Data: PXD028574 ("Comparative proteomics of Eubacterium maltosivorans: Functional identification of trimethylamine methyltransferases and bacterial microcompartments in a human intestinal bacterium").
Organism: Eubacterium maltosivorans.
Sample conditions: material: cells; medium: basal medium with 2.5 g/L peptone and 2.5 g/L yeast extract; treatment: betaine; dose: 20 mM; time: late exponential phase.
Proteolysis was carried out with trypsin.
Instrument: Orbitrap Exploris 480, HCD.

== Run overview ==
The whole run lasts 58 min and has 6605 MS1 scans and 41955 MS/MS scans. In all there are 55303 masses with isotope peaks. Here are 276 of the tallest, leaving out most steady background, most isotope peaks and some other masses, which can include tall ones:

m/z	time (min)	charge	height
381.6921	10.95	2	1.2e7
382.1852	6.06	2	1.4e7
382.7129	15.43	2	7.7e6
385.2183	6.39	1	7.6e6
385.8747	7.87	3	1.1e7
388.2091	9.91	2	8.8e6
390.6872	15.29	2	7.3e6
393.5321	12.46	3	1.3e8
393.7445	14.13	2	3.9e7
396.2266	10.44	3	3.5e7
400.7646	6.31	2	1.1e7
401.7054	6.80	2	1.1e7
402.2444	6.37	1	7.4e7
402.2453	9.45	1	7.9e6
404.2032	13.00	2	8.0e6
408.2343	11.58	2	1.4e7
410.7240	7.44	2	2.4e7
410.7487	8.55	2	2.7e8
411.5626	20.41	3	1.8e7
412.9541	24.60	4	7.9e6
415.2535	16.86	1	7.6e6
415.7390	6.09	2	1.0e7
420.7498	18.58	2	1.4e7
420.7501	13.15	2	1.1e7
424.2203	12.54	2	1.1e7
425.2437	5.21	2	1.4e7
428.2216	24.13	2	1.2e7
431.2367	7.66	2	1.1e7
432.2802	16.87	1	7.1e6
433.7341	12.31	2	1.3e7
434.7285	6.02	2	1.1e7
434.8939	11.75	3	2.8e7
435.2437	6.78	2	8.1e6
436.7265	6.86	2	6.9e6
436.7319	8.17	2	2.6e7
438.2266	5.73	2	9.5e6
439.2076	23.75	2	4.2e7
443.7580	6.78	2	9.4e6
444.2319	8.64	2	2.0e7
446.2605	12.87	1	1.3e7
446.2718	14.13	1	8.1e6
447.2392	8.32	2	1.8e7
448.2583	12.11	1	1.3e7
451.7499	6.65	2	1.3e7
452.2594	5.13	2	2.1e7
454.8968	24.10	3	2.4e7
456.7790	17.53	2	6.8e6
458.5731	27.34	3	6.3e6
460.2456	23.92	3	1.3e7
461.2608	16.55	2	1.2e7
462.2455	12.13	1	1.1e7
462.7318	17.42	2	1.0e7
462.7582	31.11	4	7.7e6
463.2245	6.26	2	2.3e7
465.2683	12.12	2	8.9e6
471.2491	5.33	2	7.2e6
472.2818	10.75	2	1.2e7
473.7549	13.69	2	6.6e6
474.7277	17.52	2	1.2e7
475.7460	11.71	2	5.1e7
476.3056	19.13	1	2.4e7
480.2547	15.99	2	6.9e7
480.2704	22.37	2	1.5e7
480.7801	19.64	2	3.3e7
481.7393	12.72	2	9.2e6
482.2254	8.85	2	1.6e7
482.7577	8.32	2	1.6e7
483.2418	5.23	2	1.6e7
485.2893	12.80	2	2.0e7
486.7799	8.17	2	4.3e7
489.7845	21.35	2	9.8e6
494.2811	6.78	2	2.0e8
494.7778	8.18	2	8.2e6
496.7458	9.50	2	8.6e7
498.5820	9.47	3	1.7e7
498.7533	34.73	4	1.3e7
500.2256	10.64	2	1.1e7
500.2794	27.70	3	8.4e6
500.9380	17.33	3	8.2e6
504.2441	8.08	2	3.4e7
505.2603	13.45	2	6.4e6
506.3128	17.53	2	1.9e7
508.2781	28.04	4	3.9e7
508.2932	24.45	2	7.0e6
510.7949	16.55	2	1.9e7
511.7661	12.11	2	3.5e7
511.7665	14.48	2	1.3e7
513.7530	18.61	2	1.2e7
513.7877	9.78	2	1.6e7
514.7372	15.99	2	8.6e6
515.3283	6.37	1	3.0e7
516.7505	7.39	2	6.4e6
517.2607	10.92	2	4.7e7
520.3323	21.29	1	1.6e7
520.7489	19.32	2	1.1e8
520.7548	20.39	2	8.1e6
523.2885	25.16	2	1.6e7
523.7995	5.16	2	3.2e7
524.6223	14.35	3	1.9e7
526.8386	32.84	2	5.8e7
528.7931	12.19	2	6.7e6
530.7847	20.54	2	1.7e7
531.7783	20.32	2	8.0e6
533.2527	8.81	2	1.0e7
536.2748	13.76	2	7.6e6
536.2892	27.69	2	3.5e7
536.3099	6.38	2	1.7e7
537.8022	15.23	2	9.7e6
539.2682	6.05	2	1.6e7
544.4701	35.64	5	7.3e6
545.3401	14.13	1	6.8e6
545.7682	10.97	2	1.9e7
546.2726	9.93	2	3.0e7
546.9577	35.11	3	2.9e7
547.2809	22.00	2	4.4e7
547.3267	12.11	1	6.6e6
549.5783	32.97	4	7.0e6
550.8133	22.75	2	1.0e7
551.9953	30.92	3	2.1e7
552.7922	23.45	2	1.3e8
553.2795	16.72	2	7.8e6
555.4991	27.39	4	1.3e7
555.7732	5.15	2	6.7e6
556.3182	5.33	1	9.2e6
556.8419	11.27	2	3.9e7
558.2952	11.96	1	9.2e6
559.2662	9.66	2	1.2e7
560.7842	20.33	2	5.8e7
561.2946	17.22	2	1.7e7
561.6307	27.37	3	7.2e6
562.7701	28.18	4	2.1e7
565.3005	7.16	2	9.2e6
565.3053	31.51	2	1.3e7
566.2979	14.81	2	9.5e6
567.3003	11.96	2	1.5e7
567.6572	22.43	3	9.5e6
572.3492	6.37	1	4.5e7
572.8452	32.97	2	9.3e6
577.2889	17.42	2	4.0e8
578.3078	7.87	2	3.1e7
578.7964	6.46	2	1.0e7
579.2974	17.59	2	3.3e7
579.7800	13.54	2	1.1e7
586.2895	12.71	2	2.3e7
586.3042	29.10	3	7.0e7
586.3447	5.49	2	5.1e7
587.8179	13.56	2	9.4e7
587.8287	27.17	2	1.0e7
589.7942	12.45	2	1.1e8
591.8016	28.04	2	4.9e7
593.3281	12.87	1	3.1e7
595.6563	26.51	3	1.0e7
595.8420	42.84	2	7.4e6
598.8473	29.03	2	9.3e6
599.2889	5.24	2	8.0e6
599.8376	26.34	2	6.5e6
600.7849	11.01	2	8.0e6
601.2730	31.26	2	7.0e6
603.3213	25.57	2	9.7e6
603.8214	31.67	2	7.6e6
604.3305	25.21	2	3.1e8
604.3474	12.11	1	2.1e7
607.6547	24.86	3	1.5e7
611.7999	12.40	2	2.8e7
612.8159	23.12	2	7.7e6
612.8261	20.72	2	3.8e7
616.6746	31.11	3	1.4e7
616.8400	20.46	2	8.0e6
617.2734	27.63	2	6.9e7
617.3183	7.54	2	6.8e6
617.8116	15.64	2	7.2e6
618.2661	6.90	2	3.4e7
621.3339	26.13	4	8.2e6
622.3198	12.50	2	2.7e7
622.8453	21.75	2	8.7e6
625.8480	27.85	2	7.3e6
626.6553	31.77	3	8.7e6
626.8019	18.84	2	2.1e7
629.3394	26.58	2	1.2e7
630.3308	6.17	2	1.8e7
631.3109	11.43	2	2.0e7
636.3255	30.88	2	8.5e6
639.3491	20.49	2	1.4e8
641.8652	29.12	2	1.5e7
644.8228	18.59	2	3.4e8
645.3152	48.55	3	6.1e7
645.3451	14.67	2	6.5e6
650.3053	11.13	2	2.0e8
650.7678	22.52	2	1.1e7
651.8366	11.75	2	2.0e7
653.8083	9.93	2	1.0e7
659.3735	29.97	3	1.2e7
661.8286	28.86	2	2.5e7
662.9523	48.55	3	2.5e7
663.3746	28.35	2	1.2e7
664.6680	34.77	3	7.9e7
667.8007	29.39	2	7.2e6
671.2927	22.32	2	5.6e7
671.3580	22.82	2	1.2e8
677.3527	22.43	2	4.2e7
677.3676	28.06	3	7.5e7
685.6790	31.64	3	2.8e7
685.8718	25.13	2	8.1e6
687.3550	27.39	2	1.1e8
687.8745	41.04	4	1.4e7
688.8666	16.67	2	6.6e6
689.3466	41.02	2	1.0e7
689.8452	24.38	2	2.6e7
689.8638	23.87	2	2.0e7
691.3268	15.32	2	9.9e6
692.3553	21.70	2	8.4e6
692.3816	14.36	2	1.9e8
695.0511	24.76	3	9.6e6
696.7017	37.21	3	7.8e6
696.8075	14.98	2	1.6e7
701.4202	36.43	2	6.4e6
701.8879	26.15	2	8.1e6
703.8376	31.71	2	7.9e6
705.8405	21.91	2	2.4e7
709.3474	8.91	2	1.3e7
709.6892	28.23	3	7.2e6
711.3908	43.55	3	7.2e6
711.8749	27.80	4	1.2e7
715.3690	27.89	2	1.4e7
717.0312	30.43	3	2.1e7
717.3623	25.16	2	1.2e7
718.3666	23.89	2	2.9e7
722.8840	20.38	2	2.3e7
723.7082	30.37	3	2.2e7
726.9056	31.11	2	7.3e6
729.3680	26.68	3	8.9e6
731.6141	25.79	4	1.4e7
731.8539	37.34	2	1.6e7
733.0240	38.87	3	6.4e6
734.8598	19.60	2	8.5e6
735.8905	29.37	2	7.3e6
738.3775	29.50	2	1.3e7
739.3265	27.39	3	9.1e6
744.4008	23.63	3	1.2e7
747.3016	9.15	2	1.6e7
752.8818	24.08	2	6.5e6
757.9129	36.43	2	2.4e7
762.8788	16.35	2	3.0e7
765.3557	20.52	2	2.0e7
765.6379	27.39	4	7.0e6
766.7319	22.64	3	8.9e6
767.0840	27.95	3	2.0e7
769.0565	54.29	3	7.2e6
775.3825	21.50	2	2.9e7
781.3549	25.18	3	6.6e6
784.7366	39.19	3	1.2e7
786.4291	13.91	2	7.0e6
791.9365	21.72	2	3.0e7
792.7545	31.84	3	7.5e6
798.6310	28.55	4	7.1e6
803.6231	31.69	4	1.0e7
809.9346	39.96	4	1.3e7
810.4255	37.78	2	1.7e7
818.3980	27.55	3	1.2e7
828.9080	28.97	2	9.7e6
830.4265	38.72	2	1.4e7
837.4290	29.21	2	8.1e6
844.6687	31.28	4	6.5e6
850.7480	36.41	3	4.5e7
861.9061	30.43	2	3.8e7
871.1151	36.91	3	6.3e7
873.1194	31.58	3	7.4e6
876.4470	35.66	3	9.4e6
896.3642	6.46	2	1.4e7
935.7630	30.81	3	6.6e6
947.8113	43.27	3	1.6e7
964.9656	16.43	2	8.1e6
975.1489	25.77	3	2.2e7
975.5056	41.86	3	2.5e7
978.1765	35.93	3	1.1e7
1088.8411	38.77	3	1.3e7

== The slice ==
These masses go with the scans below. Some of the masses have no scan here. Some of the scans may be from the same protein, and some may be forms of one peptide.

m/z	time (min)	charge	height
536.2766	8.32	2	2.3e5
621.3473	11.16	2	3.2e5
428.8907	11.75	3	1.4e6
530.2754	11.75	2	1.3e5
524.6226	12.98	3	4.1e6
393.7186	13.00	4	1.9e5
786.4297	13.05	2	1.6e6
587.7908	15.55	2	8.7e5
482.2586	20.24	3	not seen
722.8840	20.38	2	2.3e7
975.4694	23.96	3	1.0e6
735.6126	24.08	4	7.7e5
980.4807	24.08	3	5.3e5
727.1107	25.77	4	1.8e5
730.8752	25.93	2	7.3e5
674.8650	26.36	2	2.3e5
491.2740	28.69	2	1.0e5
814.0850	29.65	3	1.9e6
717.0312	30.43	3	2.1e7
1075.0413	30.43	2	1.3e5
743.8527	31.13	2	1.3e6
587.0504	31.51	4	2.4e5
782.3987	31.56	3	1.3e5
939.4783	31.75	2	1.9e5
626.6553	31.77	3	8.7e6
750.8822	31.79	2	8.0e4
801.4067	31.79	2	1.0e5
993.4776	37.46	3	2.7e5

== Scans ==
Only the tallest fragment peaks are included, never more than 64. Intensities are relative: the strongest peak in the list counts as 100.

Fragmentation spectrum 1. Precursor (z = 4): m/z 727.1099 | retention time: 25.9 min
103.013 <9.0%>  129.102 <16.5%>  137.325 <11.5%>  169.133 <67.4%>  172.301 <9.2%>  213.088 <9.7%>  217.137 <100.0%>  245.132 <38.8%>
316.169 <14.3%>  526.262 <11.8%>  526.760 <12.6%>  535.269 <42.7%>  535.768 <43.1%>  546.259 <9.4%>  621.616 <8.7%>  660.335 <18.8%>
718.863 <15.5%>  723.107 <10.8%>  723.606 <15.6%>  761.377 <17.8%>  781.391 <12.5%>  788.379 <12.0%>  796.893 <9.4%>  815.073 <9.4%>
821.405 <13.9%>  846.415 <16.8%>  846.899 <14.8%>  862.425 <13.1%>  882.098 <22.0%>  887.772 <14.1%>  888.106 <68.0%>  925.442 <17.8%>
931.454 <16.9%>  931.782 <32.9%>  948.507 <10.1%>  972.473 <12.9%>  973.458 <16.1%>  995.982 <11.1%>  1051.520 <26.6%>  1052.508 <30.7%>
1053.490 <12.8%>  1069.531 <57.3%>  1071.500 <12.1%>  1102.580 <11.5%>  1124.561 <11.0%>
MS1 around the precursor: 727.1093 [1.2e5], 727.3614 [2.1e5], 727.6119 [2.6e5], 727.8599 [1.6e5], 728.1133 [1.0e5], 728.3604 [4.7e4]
Fragment annotation: nothing assigned
Leading candidate: none found

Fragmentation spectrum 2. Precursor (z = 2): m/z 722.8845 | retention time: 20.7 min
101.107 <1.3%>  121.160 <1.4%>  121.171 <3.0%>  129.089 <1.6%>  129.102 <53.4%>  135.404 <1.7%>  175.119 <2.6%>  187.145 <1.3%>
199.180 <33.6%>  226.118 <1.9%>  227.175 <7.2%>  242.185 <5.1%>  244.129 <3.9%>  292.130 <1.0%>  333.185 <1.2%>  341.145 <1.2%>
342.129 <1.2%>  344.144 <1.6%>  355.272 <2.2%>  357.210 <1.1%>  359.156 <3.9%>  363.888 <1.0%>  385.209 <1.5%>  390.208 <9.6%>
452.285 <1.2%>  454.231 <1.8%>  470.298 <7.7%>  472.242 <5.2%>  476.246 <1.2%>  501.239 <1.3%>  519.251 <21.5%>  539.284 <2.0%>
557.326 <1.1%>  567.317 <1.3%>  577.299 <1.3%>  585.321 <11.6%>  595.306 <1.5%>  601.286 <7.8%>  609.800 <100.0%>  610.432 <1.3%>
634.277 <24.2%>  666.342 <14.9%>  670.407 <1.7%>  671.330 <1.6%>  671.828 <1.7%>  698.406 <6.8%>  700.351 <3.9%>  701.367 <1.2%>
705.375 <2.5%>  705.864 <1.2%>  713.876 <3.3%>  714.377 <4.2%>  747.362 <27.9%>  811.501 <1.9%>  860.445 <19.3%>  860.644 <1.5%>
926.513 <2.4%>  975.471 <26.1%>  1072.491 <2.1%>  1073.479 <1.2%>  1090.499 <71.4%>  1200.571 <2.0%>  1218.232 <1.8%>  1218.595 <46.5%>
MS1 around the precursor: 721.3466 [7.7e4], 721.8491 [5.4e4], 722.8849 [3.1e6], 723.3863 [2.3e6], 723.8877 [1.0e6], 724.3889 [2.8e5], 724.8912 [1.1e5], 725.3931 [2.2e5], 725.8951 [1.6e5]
Fragment annotation: 175.119: y1; 333.185: y3; 390.208: y4; 519.251: y5; 634.277: y6; 747.362: y7; 860.445: y8; 975.471: y9; 1090.499: y10; 1218.595: y11; 609.800: y11^2; 666.342: y12^2; 227.175: b2; 355.272: b3; 470.298: b4; 585.321: b5; 698.406: b6; 926.513: b8; 501.239: y5-H2O; 1072.491: y10-H2O; 1073.479: y10-NH3; 601.286: y11-NH3^2; 452.285: b4-H2O; 567.317: b5-H2O; 199.180: a2; 557.326: a5; 670.407: a6; 713.876: prec-H2O^2; 714.377: prec-NH3^2; 242.185: int. IK; 244.129: int. KD; 344.144: int. DDL; 357.210: int. IKD; 359.156: int. KDD; 472.242: int. IKDD; 101.107: imm(K)
Leading candidate: LIKDDLLDEGSAR [99%]
From: Glutamate decarboxylase (CPZ25_017700, A0A4P9CDW7)

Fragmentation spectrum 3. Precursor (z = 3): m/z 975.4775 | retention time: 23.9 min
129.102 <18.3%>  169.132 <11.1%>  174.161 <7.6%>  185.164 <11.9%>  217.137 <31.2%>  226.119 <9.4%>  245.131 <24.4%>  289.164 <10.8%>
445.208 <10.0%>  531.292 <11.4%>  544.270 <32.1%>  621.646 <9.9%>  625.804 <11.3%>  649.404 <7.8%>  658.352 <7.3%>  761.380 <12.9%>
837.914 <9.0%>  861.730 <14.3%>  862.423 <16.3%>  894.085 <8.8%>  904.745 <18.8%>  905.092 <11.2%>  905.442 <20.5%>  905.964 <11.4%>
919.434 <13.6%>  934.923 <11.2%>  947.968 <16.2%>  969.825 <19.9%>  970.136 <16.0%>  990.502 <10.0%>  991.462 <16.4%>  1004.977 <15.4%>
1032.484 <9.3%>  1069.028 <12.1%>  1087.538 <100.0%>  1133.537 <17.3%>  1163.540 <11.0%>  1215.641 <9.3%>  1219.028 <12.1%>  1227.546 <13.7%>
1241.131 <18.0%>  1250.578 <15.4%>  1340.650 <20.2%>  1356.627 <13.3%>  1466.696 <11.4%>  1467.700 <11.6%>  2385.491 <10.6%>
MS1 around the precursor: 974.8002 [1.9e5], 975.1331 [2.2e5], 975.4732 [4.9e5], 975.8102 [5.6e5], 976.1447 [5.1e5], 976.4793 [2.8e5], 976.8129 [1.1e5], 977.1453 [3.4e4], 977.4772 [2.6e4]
Fragment annotation: 289.164: y2; 531.292: y4; 761.380: y6; 862.423: y7; 990.502: y8; 1087.538: y9; 544.270: y9^2; 1250.578: y10; 625.804: y10^2; 1466.696: y12; 1004.977: y17^2; 1069.028: y18^2; 1133.537: y19^2; 1340.650: y23^2; 245.131: b2; 445.208: b4; 1215.641: b11; 837.914: b15^2; 919.434: b16^2; 217.137: a2; 226.119: int. PQ; 1467.700: y12 isotope
Leading candidate: IMAETLEKN[+0.9840]AIDKSEYPQTTELENR [90%]
From: Glutamate decarboxylase (CPZ25_017700, A0A4P9CDW7)

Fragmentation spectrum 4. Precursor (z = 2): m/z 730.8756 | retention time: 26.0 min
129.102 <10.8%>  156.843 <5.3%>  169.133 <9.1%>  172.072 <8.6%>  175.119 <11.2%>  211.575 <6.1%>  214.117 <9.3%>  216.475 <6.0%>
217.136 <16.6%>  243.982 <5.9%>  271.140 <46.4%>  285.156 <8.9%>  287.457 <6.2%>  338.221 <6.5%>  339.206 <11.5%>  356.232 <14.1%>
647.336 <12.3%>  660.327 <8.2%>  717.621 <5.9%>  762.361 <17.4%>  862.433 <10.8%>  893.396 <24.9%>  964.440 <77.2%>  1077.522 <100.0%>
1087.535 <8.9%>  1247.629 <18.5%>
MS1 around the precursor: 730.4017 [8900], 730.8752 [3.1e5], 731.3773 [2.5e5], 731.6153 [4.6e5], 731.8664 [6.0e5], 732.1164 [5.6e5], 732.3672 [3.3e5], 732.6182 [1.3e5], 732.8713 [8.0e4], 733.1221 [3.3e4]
Fragment annotation: 175.119: y1; 647.336: y5; 762.361: y6; 893.396: y7; 964.440: y8; 1077.522: y9; 1247.629: y11; 214.117: b2; 271.140: b3; 172.072: int. NG; 285.156: int. NGI
Leading candidate: VNGIIAMDEETIR [99%]
From: 2-oxoacid:acceptor oxidoreductase subunit alpha (CPZ25_016880, A0A4P9CBB2)

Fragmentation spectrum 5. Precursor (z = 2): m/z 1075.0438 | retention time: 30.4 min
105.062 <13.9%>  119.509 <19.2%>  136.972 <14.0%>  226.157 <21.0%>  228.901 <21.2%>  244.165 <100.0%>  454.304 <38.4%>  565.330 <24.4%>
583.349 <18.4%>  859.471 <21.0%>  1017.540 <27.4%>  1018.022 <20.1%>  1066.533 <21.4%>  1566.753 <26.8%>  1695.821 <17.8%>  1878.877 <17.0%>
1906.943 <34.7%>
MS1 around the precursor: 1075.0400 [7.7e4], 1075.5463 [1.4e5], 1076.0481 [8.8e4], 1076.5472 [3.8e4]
Fragment annotation: 244.165: y2; 454.304: y4; 583.349: y5; 1017.540: y18^2; 859.471: b7; 1566.753: b14; 226.157: y2-H2O; 565.330: y5-H2O; 1066.533: prec-NH3^2
Leading candidate: DRYLTPIFGTEASDEPLPK [90%]
From: Glutamate decarboxylase (CPZ25_017700, A0A4P9CDW7)

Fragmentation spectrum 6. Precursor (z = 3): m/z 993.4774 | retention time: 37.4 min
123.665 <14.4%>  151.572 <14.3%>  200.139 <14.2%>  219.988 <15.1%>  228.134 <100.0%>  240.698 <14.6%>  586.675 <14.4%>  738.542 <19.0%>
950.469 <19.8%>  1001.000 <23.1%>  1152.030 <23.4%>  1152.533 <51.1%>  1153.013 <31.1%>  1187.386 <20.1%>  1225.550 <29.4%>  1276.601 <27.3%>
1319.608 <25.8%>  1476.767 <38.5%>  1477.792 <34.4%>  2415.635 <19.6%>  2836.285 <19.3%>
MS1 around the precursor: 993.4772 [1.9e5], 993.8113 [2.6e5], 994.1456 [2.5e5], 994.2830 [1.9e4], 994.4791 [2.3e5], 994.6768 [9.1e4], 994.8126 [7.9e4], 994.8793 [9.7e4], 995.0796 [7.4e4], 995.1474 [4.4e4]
Fragment annotation: 950.469: y8; 1476.767: y13; 1001.000: y17^2; 1152.030: y19^2; 1225.550: y20^2; 1319.608: y22^2; 228.134: b2; 200.139: a2; 1152.533: y19^2 isotope
Leading candidate: LNLSTFC[+71.0371]QTYMEPEATKIM[+15.9949]AETLEK [35%]
From: Glutamate decarboxylase (CPZ25_017700, A0A4P9CDW7), if the peptide is right

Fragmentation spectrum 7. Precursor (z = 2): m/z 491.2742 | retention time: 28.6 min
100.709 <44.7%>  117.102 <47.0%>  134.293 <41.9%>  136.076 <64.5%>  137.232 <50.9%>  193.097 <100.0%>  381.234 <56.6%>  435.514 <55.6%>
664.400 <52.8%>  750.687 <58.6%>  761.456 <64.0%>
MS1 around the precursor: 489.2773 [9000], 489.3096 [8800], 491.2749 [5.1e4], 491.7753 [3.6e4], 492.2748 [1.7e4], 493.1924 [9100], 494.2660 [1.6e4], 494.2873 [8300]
Fragment annotation: 664.400: y6; 761.456: y7; 381.234: y7^2; 193.097: a2; 136.076: imm(Y)
Leading candidate: GYPLSAFVK [60%]
From: Amidohydrolase (CPZ25_017070, A0A4P9CDF5), if the peptide is right

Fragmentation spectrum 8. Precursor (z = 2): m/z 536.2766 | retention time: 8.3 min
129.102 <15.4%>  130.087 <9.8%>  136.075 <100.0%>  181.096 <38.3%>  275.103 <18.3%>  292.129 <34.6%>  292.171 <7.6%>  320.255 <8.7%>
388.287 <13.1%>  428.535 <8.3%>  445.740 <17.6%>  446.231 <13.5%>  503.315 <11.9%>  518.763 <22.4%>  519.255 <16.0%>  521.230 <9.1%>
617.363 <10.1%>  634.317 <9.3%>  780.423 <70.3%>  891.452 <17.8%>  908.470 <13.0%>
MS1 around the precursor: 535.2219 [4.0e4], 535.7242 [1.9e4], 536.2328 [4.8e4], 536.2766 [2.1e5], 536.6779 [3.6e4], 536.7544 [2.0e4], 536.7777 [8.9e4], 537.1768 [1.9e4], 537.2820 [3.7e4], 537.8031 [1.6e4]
Fragment annotation: 388.287: y3; 503.315: y4; 617.363: y5; 780.423: y6; 908.470: y7; 292.129: b2; 129.102: y1-H2O; 130.087: y1-NH3; 891.452: y7-NH3; 445.740: y7-H2O^2; 446.231: y7-NH3^2; 275.103: b2-NH3; 521.230: int. YNDK; 136.075: imm(Y)
Leading candidate: YQYNDKLK [99%]
From: DUF111 domain-containing protein (CPZ25_000620, A0A4P9C3C8)

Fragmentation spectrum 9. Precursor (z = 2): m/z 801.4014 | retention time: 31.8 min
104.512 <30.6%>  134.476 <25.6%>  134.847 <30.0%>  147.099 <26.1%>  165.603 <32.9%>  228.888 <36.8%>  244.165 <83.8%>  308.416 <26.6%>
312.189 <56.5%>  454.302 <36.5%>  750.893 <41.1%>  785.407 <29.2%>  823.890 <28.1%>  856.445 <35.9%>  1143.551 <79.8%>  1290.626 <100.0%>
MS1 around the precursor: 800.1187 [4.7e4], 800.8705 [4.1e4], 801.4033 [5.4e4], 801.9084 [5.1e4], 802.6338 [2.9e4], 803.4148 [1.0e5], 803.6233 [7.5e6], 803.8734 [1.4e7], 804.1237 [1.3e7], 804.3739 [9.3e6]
Compared with scan 5, the neutral mass is about 547.28 Da lighter. The peaks in common include scan 5's y2 and y4. Shifted by that mass: that scan's b7 to 312.189 (b3 here).
Fragment annotation: 244.165: y2; 454.302: y4; 785.407: y7; 856.445: y8; 1143.551: y11; 1290.626: y12; 750.893: y14^2; 312.189: b3
Leading candidate: TPIFGTEASDEPLPK [90%]
From: Glutamate decarboxylase (CPZ25_017700, A0A4P9CDW7)

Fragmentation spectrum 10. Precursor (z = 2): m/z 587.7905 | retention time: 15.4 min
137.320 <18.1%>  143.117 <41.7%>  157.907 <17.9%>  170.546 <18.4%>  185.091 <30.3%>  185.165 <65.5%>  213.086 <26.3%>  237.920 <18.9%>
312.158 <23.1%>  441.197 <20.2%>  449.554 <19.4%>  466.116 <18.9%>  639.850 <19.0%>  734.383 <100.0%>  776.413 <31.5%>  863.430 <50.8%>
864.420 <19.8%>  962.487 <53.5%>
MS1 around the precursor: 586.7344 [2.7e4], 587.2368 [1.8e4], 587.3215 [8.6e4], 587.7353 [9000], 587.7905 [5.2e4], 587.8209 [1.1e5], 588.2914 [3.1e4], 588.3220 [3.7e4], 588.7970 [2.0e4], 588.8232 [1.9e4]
Fragment annotation: 734.383: y6; 863.430: y7; 962.487: y8; 213.086: b2; 312.158: b3; 441.197: b4; 185.091: a2
Leading candidate: DPVEPEVAYR [90%]
From: Glutamate decarboxylase (CPZ25_017700, A0A4P9CDW7)

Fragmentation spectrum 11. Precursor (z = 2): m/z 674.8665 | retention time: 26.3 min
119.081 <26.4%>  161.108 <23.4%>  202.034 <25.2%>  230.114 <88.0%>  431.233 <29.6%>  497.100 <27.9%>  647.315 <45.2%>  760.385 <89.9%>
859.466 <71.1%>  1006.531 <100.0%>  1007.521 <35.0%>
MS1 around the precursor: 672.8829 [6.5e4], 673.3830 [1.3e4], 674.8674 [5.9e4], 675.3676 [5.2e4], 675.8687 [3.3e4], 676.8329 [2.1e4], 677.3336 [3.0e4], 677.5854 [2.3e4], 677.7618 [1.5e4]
Fragment annotation: 431.233: y4; 647.315: y6; 760.385: y7; 859.466: y8; 1006.531: y9; 230.114: b2
Leading candidate: TQLFVITDNAAR [99%]
From: Valine--tRNA ligase (valS, A0A4P9C404)

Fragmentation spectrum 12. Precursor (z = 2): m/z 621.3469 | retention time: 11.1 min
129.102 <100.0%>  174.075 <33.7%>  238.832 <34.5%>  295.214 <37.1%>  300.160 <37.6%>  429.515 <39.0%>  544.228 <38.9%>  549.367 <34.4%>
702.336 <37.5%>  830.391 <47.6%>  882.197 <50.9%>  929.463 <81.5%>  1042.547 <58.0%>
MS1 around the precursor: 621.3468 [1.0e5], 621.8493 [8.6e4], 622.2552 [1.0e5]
Fragment annotation: 702.336: y5; 830.391: y6; 929.463: y7; 1042.547: y8; 129.102: y1-H2O; 295.214: b3-H2O
Leading candidate: KAIVQYYQTK [90%]
From: alanine transaminase (CPZ25_008650, A0A4V1GLY4)

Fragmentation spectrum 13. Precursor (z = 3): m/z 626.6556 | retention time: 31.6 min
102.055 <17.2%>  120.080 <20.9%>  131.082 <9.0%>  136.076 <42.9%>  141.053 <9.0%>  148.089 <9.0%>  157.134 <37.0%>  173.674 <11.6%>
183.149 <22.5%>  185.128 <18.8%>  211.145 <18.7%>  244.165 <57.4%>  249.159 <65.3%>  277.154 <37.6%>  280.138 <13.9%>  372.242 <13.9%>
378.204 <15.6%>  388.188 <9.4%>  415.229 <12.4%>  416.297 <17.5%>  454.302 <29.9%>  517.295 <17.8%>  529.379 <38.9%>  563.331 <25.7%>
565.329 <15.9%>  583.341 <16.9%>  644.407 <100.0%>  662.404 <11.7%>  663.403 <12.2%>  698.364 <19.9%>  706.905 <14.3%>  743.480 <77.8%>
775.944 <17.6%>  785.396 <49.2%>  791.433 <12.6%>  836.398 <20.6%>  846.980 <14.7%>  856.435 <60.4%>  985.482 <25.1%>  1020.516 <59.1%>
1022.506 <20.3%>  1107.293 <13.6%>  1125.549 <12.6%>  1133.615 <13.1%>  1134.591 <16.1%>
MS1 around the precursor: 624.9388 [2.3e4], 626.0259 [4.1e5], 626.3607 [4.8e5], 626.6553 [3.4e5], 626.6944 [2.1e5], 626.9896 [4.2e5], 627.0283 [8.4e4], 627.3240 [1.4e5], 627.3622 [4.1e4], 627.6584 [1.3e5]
Compared with scan 5, this peptide measures about 271.13 Da lighter. The peaks in common include scan 5's y2, y4 and y5.
Fragment annotation: 244.165: y2; 454.302: y4; 583.341: y5; 698.364: y6; 785.396: y7; 856.435: y8; 985.482: y9; 277.154: b2; 378.204: b3; 1022.506: b9; 565.329: y5-H2O; 1125.549: y11-H2O; 249.159: a2; 183.149: int. PI-CO; 211.145: int. PI; 415.229: int. PIFG; 102.055: imm(E); 120.080: imm(F); 136.076: imm(Y)
Leading candidate: YLTPIFGTEASDEPLPK [99%]
From: Glutamate decarboxylase (CPZ25_017700, A0A4P9CDW7)

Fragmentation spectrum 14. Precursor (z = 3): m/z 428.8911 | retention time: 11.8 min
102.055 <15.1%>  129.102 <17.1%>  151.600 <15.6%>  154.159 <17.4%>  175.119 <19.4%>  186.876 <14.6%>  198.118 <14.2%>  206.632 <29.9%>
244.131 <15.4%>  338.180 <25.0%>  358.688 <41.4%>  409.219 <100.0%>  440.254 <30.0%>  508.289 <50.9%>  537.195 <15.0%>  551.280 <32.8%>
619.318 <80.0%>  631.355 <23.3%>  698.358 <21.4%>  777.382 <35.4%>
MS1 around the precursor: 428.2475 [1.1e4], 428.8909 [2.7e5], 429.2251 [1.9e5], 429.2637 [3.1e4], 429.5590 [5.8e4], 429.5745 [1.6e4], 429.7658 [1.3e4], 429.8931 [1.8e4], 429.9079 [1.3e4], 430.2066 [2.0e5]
Fragment annotation: 175.119: y1; 338.180: y2; 409.219: y3; 508.289: y4; 619.318: y5; 358.688: y6^2; 244.131: b2; 440.254: b4; 777.382: b7; 698.358: y6-H2O; 551.280: b5-H2O; 102.055: imm(E)
Leading candidate: KDPVEPE[-18.0106]VAYR [80%]; KDPVE[-18.0106]PEVAYR [10%]
Positional isomers that this scan does not fully resolve.
From: Glutamate decarboxylase (CPZ25_017700, A0A4P9CDW7)

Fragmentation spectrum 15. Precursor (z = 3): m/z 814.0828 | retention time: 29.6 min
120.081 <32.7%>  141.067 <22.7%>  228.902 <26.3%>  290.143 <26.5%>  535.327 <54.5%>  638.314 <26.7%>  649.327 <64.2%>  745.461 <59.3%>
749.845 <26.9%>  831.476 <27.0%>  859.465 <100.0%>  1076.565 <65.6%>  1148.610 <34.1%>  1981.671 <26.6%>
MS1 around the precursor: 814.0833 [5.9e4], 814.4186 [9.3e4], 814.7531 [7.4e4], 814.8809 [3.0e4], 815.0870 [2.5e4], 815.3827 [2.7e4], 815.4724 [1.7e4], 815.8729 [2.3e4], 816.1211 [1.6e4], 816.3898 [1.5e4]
Against scan 5, the neutral mass is about 291.15 Da heavier. Shared peaks include that scan's b7. Moved by the same mass: that scan's y2 to 535.327 (y4 here), y4 to 745.461 (y6 here).
Fragment annotation: 535.327: y4; 745.461: y6; 1076.565: y9; 649.327: b5; 859.465: b7; 638.314: b11-H2O^2; 831.476: a7; 120.081: imm(F)
Leading candidate: DRYLTPIFGTEASDEPLPKYK [90%]
From: Glutamate decarboxylase (CPZ25_017700, A0A4P9CDW7)

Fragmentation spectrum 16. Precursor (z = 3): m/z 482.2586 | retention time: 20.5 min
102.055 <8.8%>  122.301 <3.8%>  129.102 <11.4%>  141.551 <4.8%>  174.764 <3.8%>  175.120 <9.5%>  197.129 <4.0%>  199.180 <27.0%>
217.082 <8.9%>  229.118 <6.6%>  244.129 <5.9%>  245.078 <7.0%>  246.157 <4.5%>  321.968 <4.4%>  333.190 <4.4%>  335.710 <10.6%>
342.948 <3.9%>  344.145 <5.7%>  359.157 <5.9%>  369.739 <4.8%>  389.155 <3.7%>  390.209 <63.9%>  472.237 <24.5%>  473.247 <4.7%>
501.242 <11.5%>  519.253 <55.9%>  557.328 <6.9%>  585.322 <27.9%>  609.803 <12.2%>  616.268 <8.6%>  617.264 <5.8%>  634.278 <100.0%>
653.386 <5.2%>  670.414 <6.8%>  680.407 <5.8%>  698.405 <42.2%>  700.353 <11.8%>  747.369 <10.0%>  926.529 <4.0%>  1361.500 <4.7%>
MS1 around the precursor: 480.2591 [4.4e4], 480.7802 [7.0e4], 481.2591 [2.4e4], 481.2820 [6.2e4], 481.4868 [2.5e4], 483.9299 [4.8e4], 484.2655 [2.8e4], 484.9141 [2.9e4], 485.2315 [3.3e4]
Same neutral mass as scan 2, at another charge and at about the same time. Recurring here: that scan's b8, y1, y3, y4, y5, y6, y7 and y11^2.
Fragment annotation: 175.120: y1; 246.157: y2; 333.190: y3; 390.209: y4; 519.253: y5; 634.278: y6; 747.369: y7; 609.803: y11^2; 585.322: b5; 698.405: b6; 926.529: b8; 501.242: y5-H2O; 616.268: y6-H2O; 617.264: y6-NH3; 680.407: b6-H2O; 199.180: a2; 557.328: a5; 670.414: a6; 217.082: int. DE-CO; 229.118: int. DL; 244.129: int. KD; 245.078: int. DE; 344.145: int. DDL; 359.157: int. KDD; 472.237: int. IKDD; 102.055: imm(E)
Leading candidate: LIKDDLLDEGSAR [99%]
From: Glutamate decarboxylase (CPZ25_017700, A0A4P9CDW7)

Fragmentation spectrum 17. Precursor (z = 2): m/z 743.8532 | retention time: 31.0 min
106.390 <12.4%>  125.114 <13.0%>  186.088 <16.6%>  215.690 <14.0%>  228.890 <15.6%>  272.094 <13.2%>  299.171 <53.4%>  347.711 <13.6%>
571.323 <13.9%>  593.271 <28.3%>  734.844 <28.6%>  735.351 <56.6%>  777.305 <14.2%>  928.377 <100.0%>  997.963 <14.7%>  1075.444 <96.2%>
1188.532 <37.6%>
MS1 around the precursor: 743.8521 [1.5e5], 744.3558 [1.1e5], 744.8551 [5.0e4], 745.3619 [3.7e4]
Fragment annotation: 593.271: y5; 928.377: y8; 1075.444: y9; 1188.532: y10; 186.088: b2; 299.171: b3; 734.844: prec-H2O^2; 735.351: prec-NH3^2
Leading candidate: QGLLFGYDSMEAR [90%]
From: 2-oxoacid:acceptor oxidoreductase subunit alpha (CPZ25_016880, A0A4P9CBB2)

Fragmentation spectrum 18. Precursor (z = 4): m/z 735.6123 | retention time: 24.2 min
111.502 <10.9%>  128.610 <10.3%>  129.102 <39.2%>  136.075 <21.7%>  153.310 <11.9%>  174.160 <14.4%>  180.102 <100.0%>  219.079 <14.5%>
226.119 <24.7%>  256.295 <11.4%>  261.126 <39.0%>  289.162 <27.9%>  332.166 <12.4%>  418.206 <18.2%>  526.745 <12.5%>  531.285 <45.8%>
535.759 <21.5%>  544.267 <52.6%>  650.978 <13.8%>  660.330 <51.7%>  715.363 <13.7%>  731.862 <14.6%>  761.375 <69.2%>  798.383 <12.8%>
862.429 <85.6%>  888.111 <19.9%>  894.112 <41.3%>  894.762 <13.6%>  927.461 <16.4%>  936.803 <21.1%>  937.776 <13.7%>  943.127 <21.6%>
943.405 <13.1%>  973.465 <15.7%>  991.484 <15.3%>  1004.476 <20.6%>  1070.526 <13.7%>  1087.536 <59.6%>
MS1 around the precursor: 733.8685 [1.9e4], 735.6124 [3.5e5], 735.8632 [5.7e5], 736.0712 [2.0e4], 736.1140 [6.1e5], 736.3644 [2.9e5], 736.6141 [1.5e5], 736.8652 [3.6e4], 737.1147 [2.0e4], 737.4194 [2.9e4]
Relative to scan 3, this peptide measures about 15.01 Da heavier. The peaks in common include that scan's y2, y4, y6, y7, y9 and y9^2.
Fragment annotation: 289.162: y2; 418.206: y3; 531.285: y4; 660.330: y5; 761.375: y6; 862.429: y7; 1087.536: y9; 544.267: y9^2; 1004.476: y17^2; 261.126: b2; 332.166: b3; 973.465: y8-NH3; 1070.526: y9-NH3; 535.759: y9-NH3^2; 219.079: int. M[+15.9949]A; 226.119: int. PQ; 136.075: imm(Y)
Leading candidate: IM[+15.9949]AETLEKNAIDKSEYPQTTELENR [90%]
From: Glutamate decarboxylase (CPZ25_017700, A0A4P9CDW7)

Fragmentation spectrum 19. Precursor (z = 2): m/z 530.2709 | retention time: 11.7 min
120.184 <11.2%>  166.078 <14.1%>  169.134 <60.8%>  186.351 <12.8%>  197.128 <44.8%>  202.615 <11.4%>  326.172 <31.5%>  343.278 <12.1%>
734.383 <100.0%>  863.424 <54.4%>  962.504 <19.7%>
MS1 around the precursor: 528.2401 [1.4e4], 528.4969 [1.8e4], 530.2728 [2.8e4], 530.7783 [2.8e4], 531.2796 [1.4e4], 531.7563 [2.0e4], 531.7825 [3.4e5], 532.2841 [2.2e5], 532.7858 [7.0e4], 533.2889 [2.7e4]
Fragment annotation: 734.383: y6; 863.424: y7; 197.128: b2; 326.172: b3; 169.134: a2
Leading candidate: PVEPEVAYR [70%]
From: Glutamate decarboxylase (CPZ25_017700, A0A4P9CDW7), if the peptide is right

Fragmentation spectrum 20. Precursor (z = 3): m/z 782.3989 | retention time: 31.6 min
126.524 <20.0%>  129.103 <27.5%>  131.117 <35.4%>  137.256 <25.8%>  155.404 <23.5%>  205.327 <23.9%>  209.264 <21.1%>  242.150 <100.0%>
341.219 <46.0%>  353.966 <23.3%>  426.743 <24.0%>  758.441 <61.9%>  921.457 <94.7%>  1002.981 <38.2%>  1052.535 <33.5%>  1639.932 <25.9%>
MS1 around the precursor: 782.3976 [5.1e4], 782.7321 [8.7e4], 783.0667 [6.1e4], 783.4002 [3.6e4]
Fragment annotation: 758.441: y7; 921.457: y15^2; 1002.981: y16^2; 242.150: b2; 341.219: b3; 129.103: y1-H2O
Leading candidate: LQVYPEYWEEHLPEGSKLK [60%]
From: Glycerol-3-phosphate dehydrogenase (CPZ25_007525, A0A4P9C951), if the peptide is right

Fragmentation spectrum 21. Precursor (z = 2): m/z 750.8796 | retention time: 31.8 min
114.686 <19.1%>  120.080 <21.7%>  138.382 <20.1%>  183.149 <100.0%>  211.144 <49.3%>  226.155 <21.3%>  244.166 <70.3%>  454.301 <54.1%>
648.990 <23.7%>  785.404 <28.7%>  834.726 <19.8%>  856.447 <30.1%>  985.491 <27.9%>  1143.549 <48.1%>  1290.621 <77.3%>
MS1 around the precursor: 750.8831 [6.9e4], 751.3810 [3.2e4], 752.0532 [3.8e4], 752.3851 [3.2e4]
Against scan 9, this peptide measures about 101.04 Da lighter. The two peak together, so the shorter may have broken off the longer in the ion source. Shared peaks include scan 9's y2, y4, y7, y8, y11 and y12. Shifted by that mass: that scan's b3 to 211.144 (b2 here).
Fragment annotation: 244.166: y2; 454.301: y4; 785.404: y7; 856.447: y8; 985.491: y9; 1143.549: y11; 1290.621: y12; 211.144: b2; 226.155: y2-H2O; 183.149: a2; 120.080: imm(F)
Leading candidate: PIFGTEASDEPLPK [99%]
From: Glutamate decarboxylase (CPZ25_017700, A0A4P9CDW7)

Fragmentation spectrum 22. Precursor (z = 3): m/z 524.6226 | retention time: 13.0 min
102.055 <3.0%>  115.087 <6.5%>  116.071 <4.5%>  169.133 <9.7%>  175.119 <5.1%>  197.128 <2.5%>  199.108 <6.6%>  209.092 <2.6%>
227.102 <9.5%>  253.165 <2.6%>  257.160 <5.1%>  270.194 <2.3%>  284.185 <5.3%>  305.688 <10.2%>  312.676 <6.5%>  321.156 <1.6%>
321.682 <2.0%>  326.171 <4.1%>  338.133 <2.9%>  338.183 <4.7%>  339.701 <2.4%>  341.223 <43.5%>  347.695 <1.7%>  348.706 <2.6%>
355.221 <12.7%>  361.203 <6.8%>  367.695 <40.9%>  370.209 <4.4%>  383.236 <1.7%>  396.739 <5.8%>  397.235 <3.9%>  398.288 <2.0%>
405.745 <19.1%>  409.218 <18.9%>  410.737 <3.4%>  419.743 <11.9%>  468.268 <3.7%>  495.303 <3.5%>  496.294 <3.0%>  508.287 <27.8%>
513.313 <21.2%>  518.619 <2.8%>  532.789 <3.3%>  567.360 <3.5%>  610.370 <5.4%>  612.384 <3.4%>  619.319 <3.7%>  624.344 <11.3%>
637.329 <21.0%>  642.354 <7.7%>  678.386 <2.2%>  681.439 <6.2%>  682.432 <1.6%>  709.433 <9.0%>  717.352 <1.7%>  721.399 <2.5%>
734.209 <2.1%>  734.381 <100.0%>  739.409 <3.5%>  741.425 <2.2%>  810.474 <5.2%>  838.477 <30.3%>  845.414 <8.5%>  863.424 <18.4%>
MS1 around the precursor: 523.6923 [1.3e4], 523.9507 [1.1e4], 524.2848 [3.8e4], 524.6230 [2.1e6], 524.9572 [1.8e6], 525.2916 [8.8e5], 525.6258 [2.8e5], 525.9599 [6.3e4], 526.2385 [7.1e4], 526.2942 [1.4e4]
Compared with scan 10, the neutral mass is about 397.28 Da heavier. Shared peaks include that scan's y6 and y7. Shifted by that mass: that scan's b2 to 610.370 (b5 here), b3 to 709.433 (b6 here), b4 to 838.477 (b7 here).
Fragment annotation: 175.119: y1; 338.183: y2; 409.218: y3; 508.287: y4; 637.329: y5; 734.381: y6; 367.695: y6^2; 863.424: y7; 270.194: b2; 398.288: b3; 513.313: b4; 257.160: b4^2; 610.370: b5; 305.688: b5^2; 709.433: b6; 355.221: b6^2; 838.477: b7; 419.743: b7^2; 468.268: b8^2; 532.789: b9^2; 321.156: y2-NH3; 619.319: y5-H2O; 717.352: y6-NH3; 845.414: y7-H2O; 253.165: b2-NH3; 495.303: b4-H2O; 410.737: b7-H2O^2; 681.439: a6; 518.619: prec-H2O^3; 169.133: int. PV-CO; 197.128: int. PV; 199.108: int. EP-CO; 209.092: int. EP-H2O; 227.102: int. EP; 326.171: int. PVE; 102.055: imm(E)
Leading candidate: LRKDPVEPEVAYR [99%]
From: Glutamate decarboxylase (CPZ25_017700, A0A4P9CDW7)

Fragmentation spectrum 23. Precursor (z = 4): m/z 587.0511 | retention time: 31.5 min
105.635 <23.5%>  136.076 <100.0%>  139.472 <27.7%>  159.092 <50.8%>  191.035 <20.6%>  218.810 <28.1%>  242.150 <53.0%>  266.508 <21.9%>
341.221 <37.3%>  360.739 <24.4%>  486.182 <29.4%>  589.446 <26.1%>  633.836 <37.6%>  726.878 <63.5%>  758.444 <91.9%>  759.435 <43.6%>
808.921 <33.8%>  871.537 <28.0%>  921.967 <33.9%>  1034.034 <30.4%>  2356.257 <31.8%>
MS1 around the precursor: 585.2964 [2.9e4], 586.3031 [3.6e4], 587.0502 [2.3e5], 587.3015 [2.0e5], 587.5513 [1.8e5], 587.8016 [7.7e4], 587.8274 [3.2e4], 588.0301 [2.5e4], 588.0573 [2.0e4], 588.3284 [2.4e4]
Fragment annotation: 758.444: y7; 871.537: y8; 633.836: y11^2; 726.878: y12^2; 242.150: b2; 341.221: b3; 136.076: imm(Y); 159.092: imm(W)
Leading candidate: LQVYPEYWEEHLPEGSKLK [90%]
From: Glycerol-3-phosphate dehydrogenase (CPZ25_007525, A0A4P9C951)

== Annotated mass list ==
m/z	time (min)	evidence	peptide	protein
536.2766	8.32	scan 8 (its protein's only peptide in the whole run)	YQYNDKLK	DUF111 domain-containing protein (A0A4P9C3C8) (rests on one peptide)
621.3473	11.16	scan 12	KAIVQYYQTK	alanine transaminase (A0A4V1GLY4)
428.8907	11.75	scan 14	KDPVEPE[-18.0106]VAYR (site uncertain)	Glutamate decarboxylase (A0A4P9CDW7)
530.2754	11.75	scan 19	PVEPEVAYR (uncertain)	Glutamate decarboxylase (A0A4P9CDW7), if the peptide is right
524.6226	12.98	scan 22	LRKDPVEPEVAYR	Glutamate decarboxylase (A0A4P9CDW7)
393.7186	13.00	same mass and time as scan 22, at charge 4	LRKDPVEPEVAYR	Glutamate decarboxylase (A0A4P9CDW7)
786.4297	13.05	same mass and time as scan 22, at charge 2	LRKDPVEPEVAYR	Glutamate decarboxylase (A0A4P9CDW7)
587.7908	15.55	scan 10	DPVEPEVAYR	Glutamate decarboxylase (A0A4P9CDW7)
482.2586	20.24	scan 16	LIKDDLLDEGSAR	Glutamate decarboxylase (A0A4P9CDW7)
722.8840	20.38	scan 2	LIKDDLLDEGSAR	Glutamate decarboxylase (A0A4P9CDW7)
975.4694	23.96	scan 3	IMAETLEKN[+0.9840]AIDKSEYPQTTELENR	Glutamate decarboxylase (A0A4P9CDW7)
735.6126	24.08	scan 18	IM[+15.9949]AETLEKNAIDKSEYPQTTELENR	Glutamate decarboxylase (A0A4P9CDW7)
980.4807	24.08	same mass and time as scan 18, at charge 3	IM[+15.9949]AETLEKNAIDKSEYPQTTELENR	Glutamate decarboxylase (A0A4P9CDW7)
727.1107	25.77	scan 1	unknown	-
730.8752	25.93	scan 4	VNGIIAMDEETIR	2-oxoacid:acceptor oxidoreductase subunit alpha (A0A4P9CBB2)
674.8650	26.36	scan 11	TQLFVITDNAAR	valS
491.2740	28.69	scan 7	GYPLSAFVK (uncertain)	Amidohydrolase (A0A4P9CDF5), if the peptide is right
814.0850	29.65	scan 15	DRYLTPIFGTEASDEPLPKYK	Glutamate decarboxylase (A0A4P9CDW7)
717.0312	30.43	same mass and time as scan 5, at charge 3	DRYLTPIFGTEASDEPLPK	Glutamate decarboxylase (A0A4P9CDW7)
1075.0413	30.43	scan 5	DRYLTPIFGTEASDEPLPK	Glutamate decarboxylase (A0A4P9CDW7)
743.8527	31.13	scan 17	QGLLFGYDSMEAR	2-oxoacid:acceptor oxidoreductase subunit alpha (A0A4P9CBB2)
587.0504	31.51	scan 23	LQVYPEYWEEHLPEGSKLK	Glycerol-3-phosphate dehydrogenase (A0A4P9C951)
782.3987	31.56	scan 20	LQVYPEYWEEHLPEGSKLK (uncertain)	Glycerol-3-phosphate dehydrogenase (A0A4P9C951), if the peptide is right
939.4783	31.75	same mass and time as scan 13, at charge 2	YLTPIFGTEASDEPLPK	Glutamate decarboxylase (A0A4P9CDW7)
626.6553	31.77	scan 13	YLTPIFGTEASDEPLPK	Glutamate decarboxylase (A0A4P9CDW7)
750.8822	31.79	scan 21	PIFGTEASDEPLPK	Glutamate decarboxylase (A0A4P9CDW7)
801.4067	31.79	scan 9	TPIFGTEASDEPLPK	Glutamate decarboxylase (A0A4P9CDW7)
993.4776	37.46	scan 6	LNLSTFC[+71.0371]QTYMEPEATKIM[+15.9949]AETLEK (only a guess)	Glutamate decarboxylase (A0A4P9CDW7), if the peptide is right

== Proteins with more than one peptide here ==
- Scans 2, 3, 5, 9, 10, 13, 14, 15, 16, 18, 21 and 22: 10 peptides of Glutamate decarboxylase (CPZ25_017700, A0A4P9CDW7). These scans cover residues 13-59 and 77-101 of its 472 residues. Scans 6 and 19 may belong here too.
- Scans 4 and 17: 2 peptides of 2-oxoacid:acceptor oxidoreductase subunit alpha (CPZ25_016880, A0A4P9CBB2). These scans cover residues 65-77 and 157-169 of its 557 residues.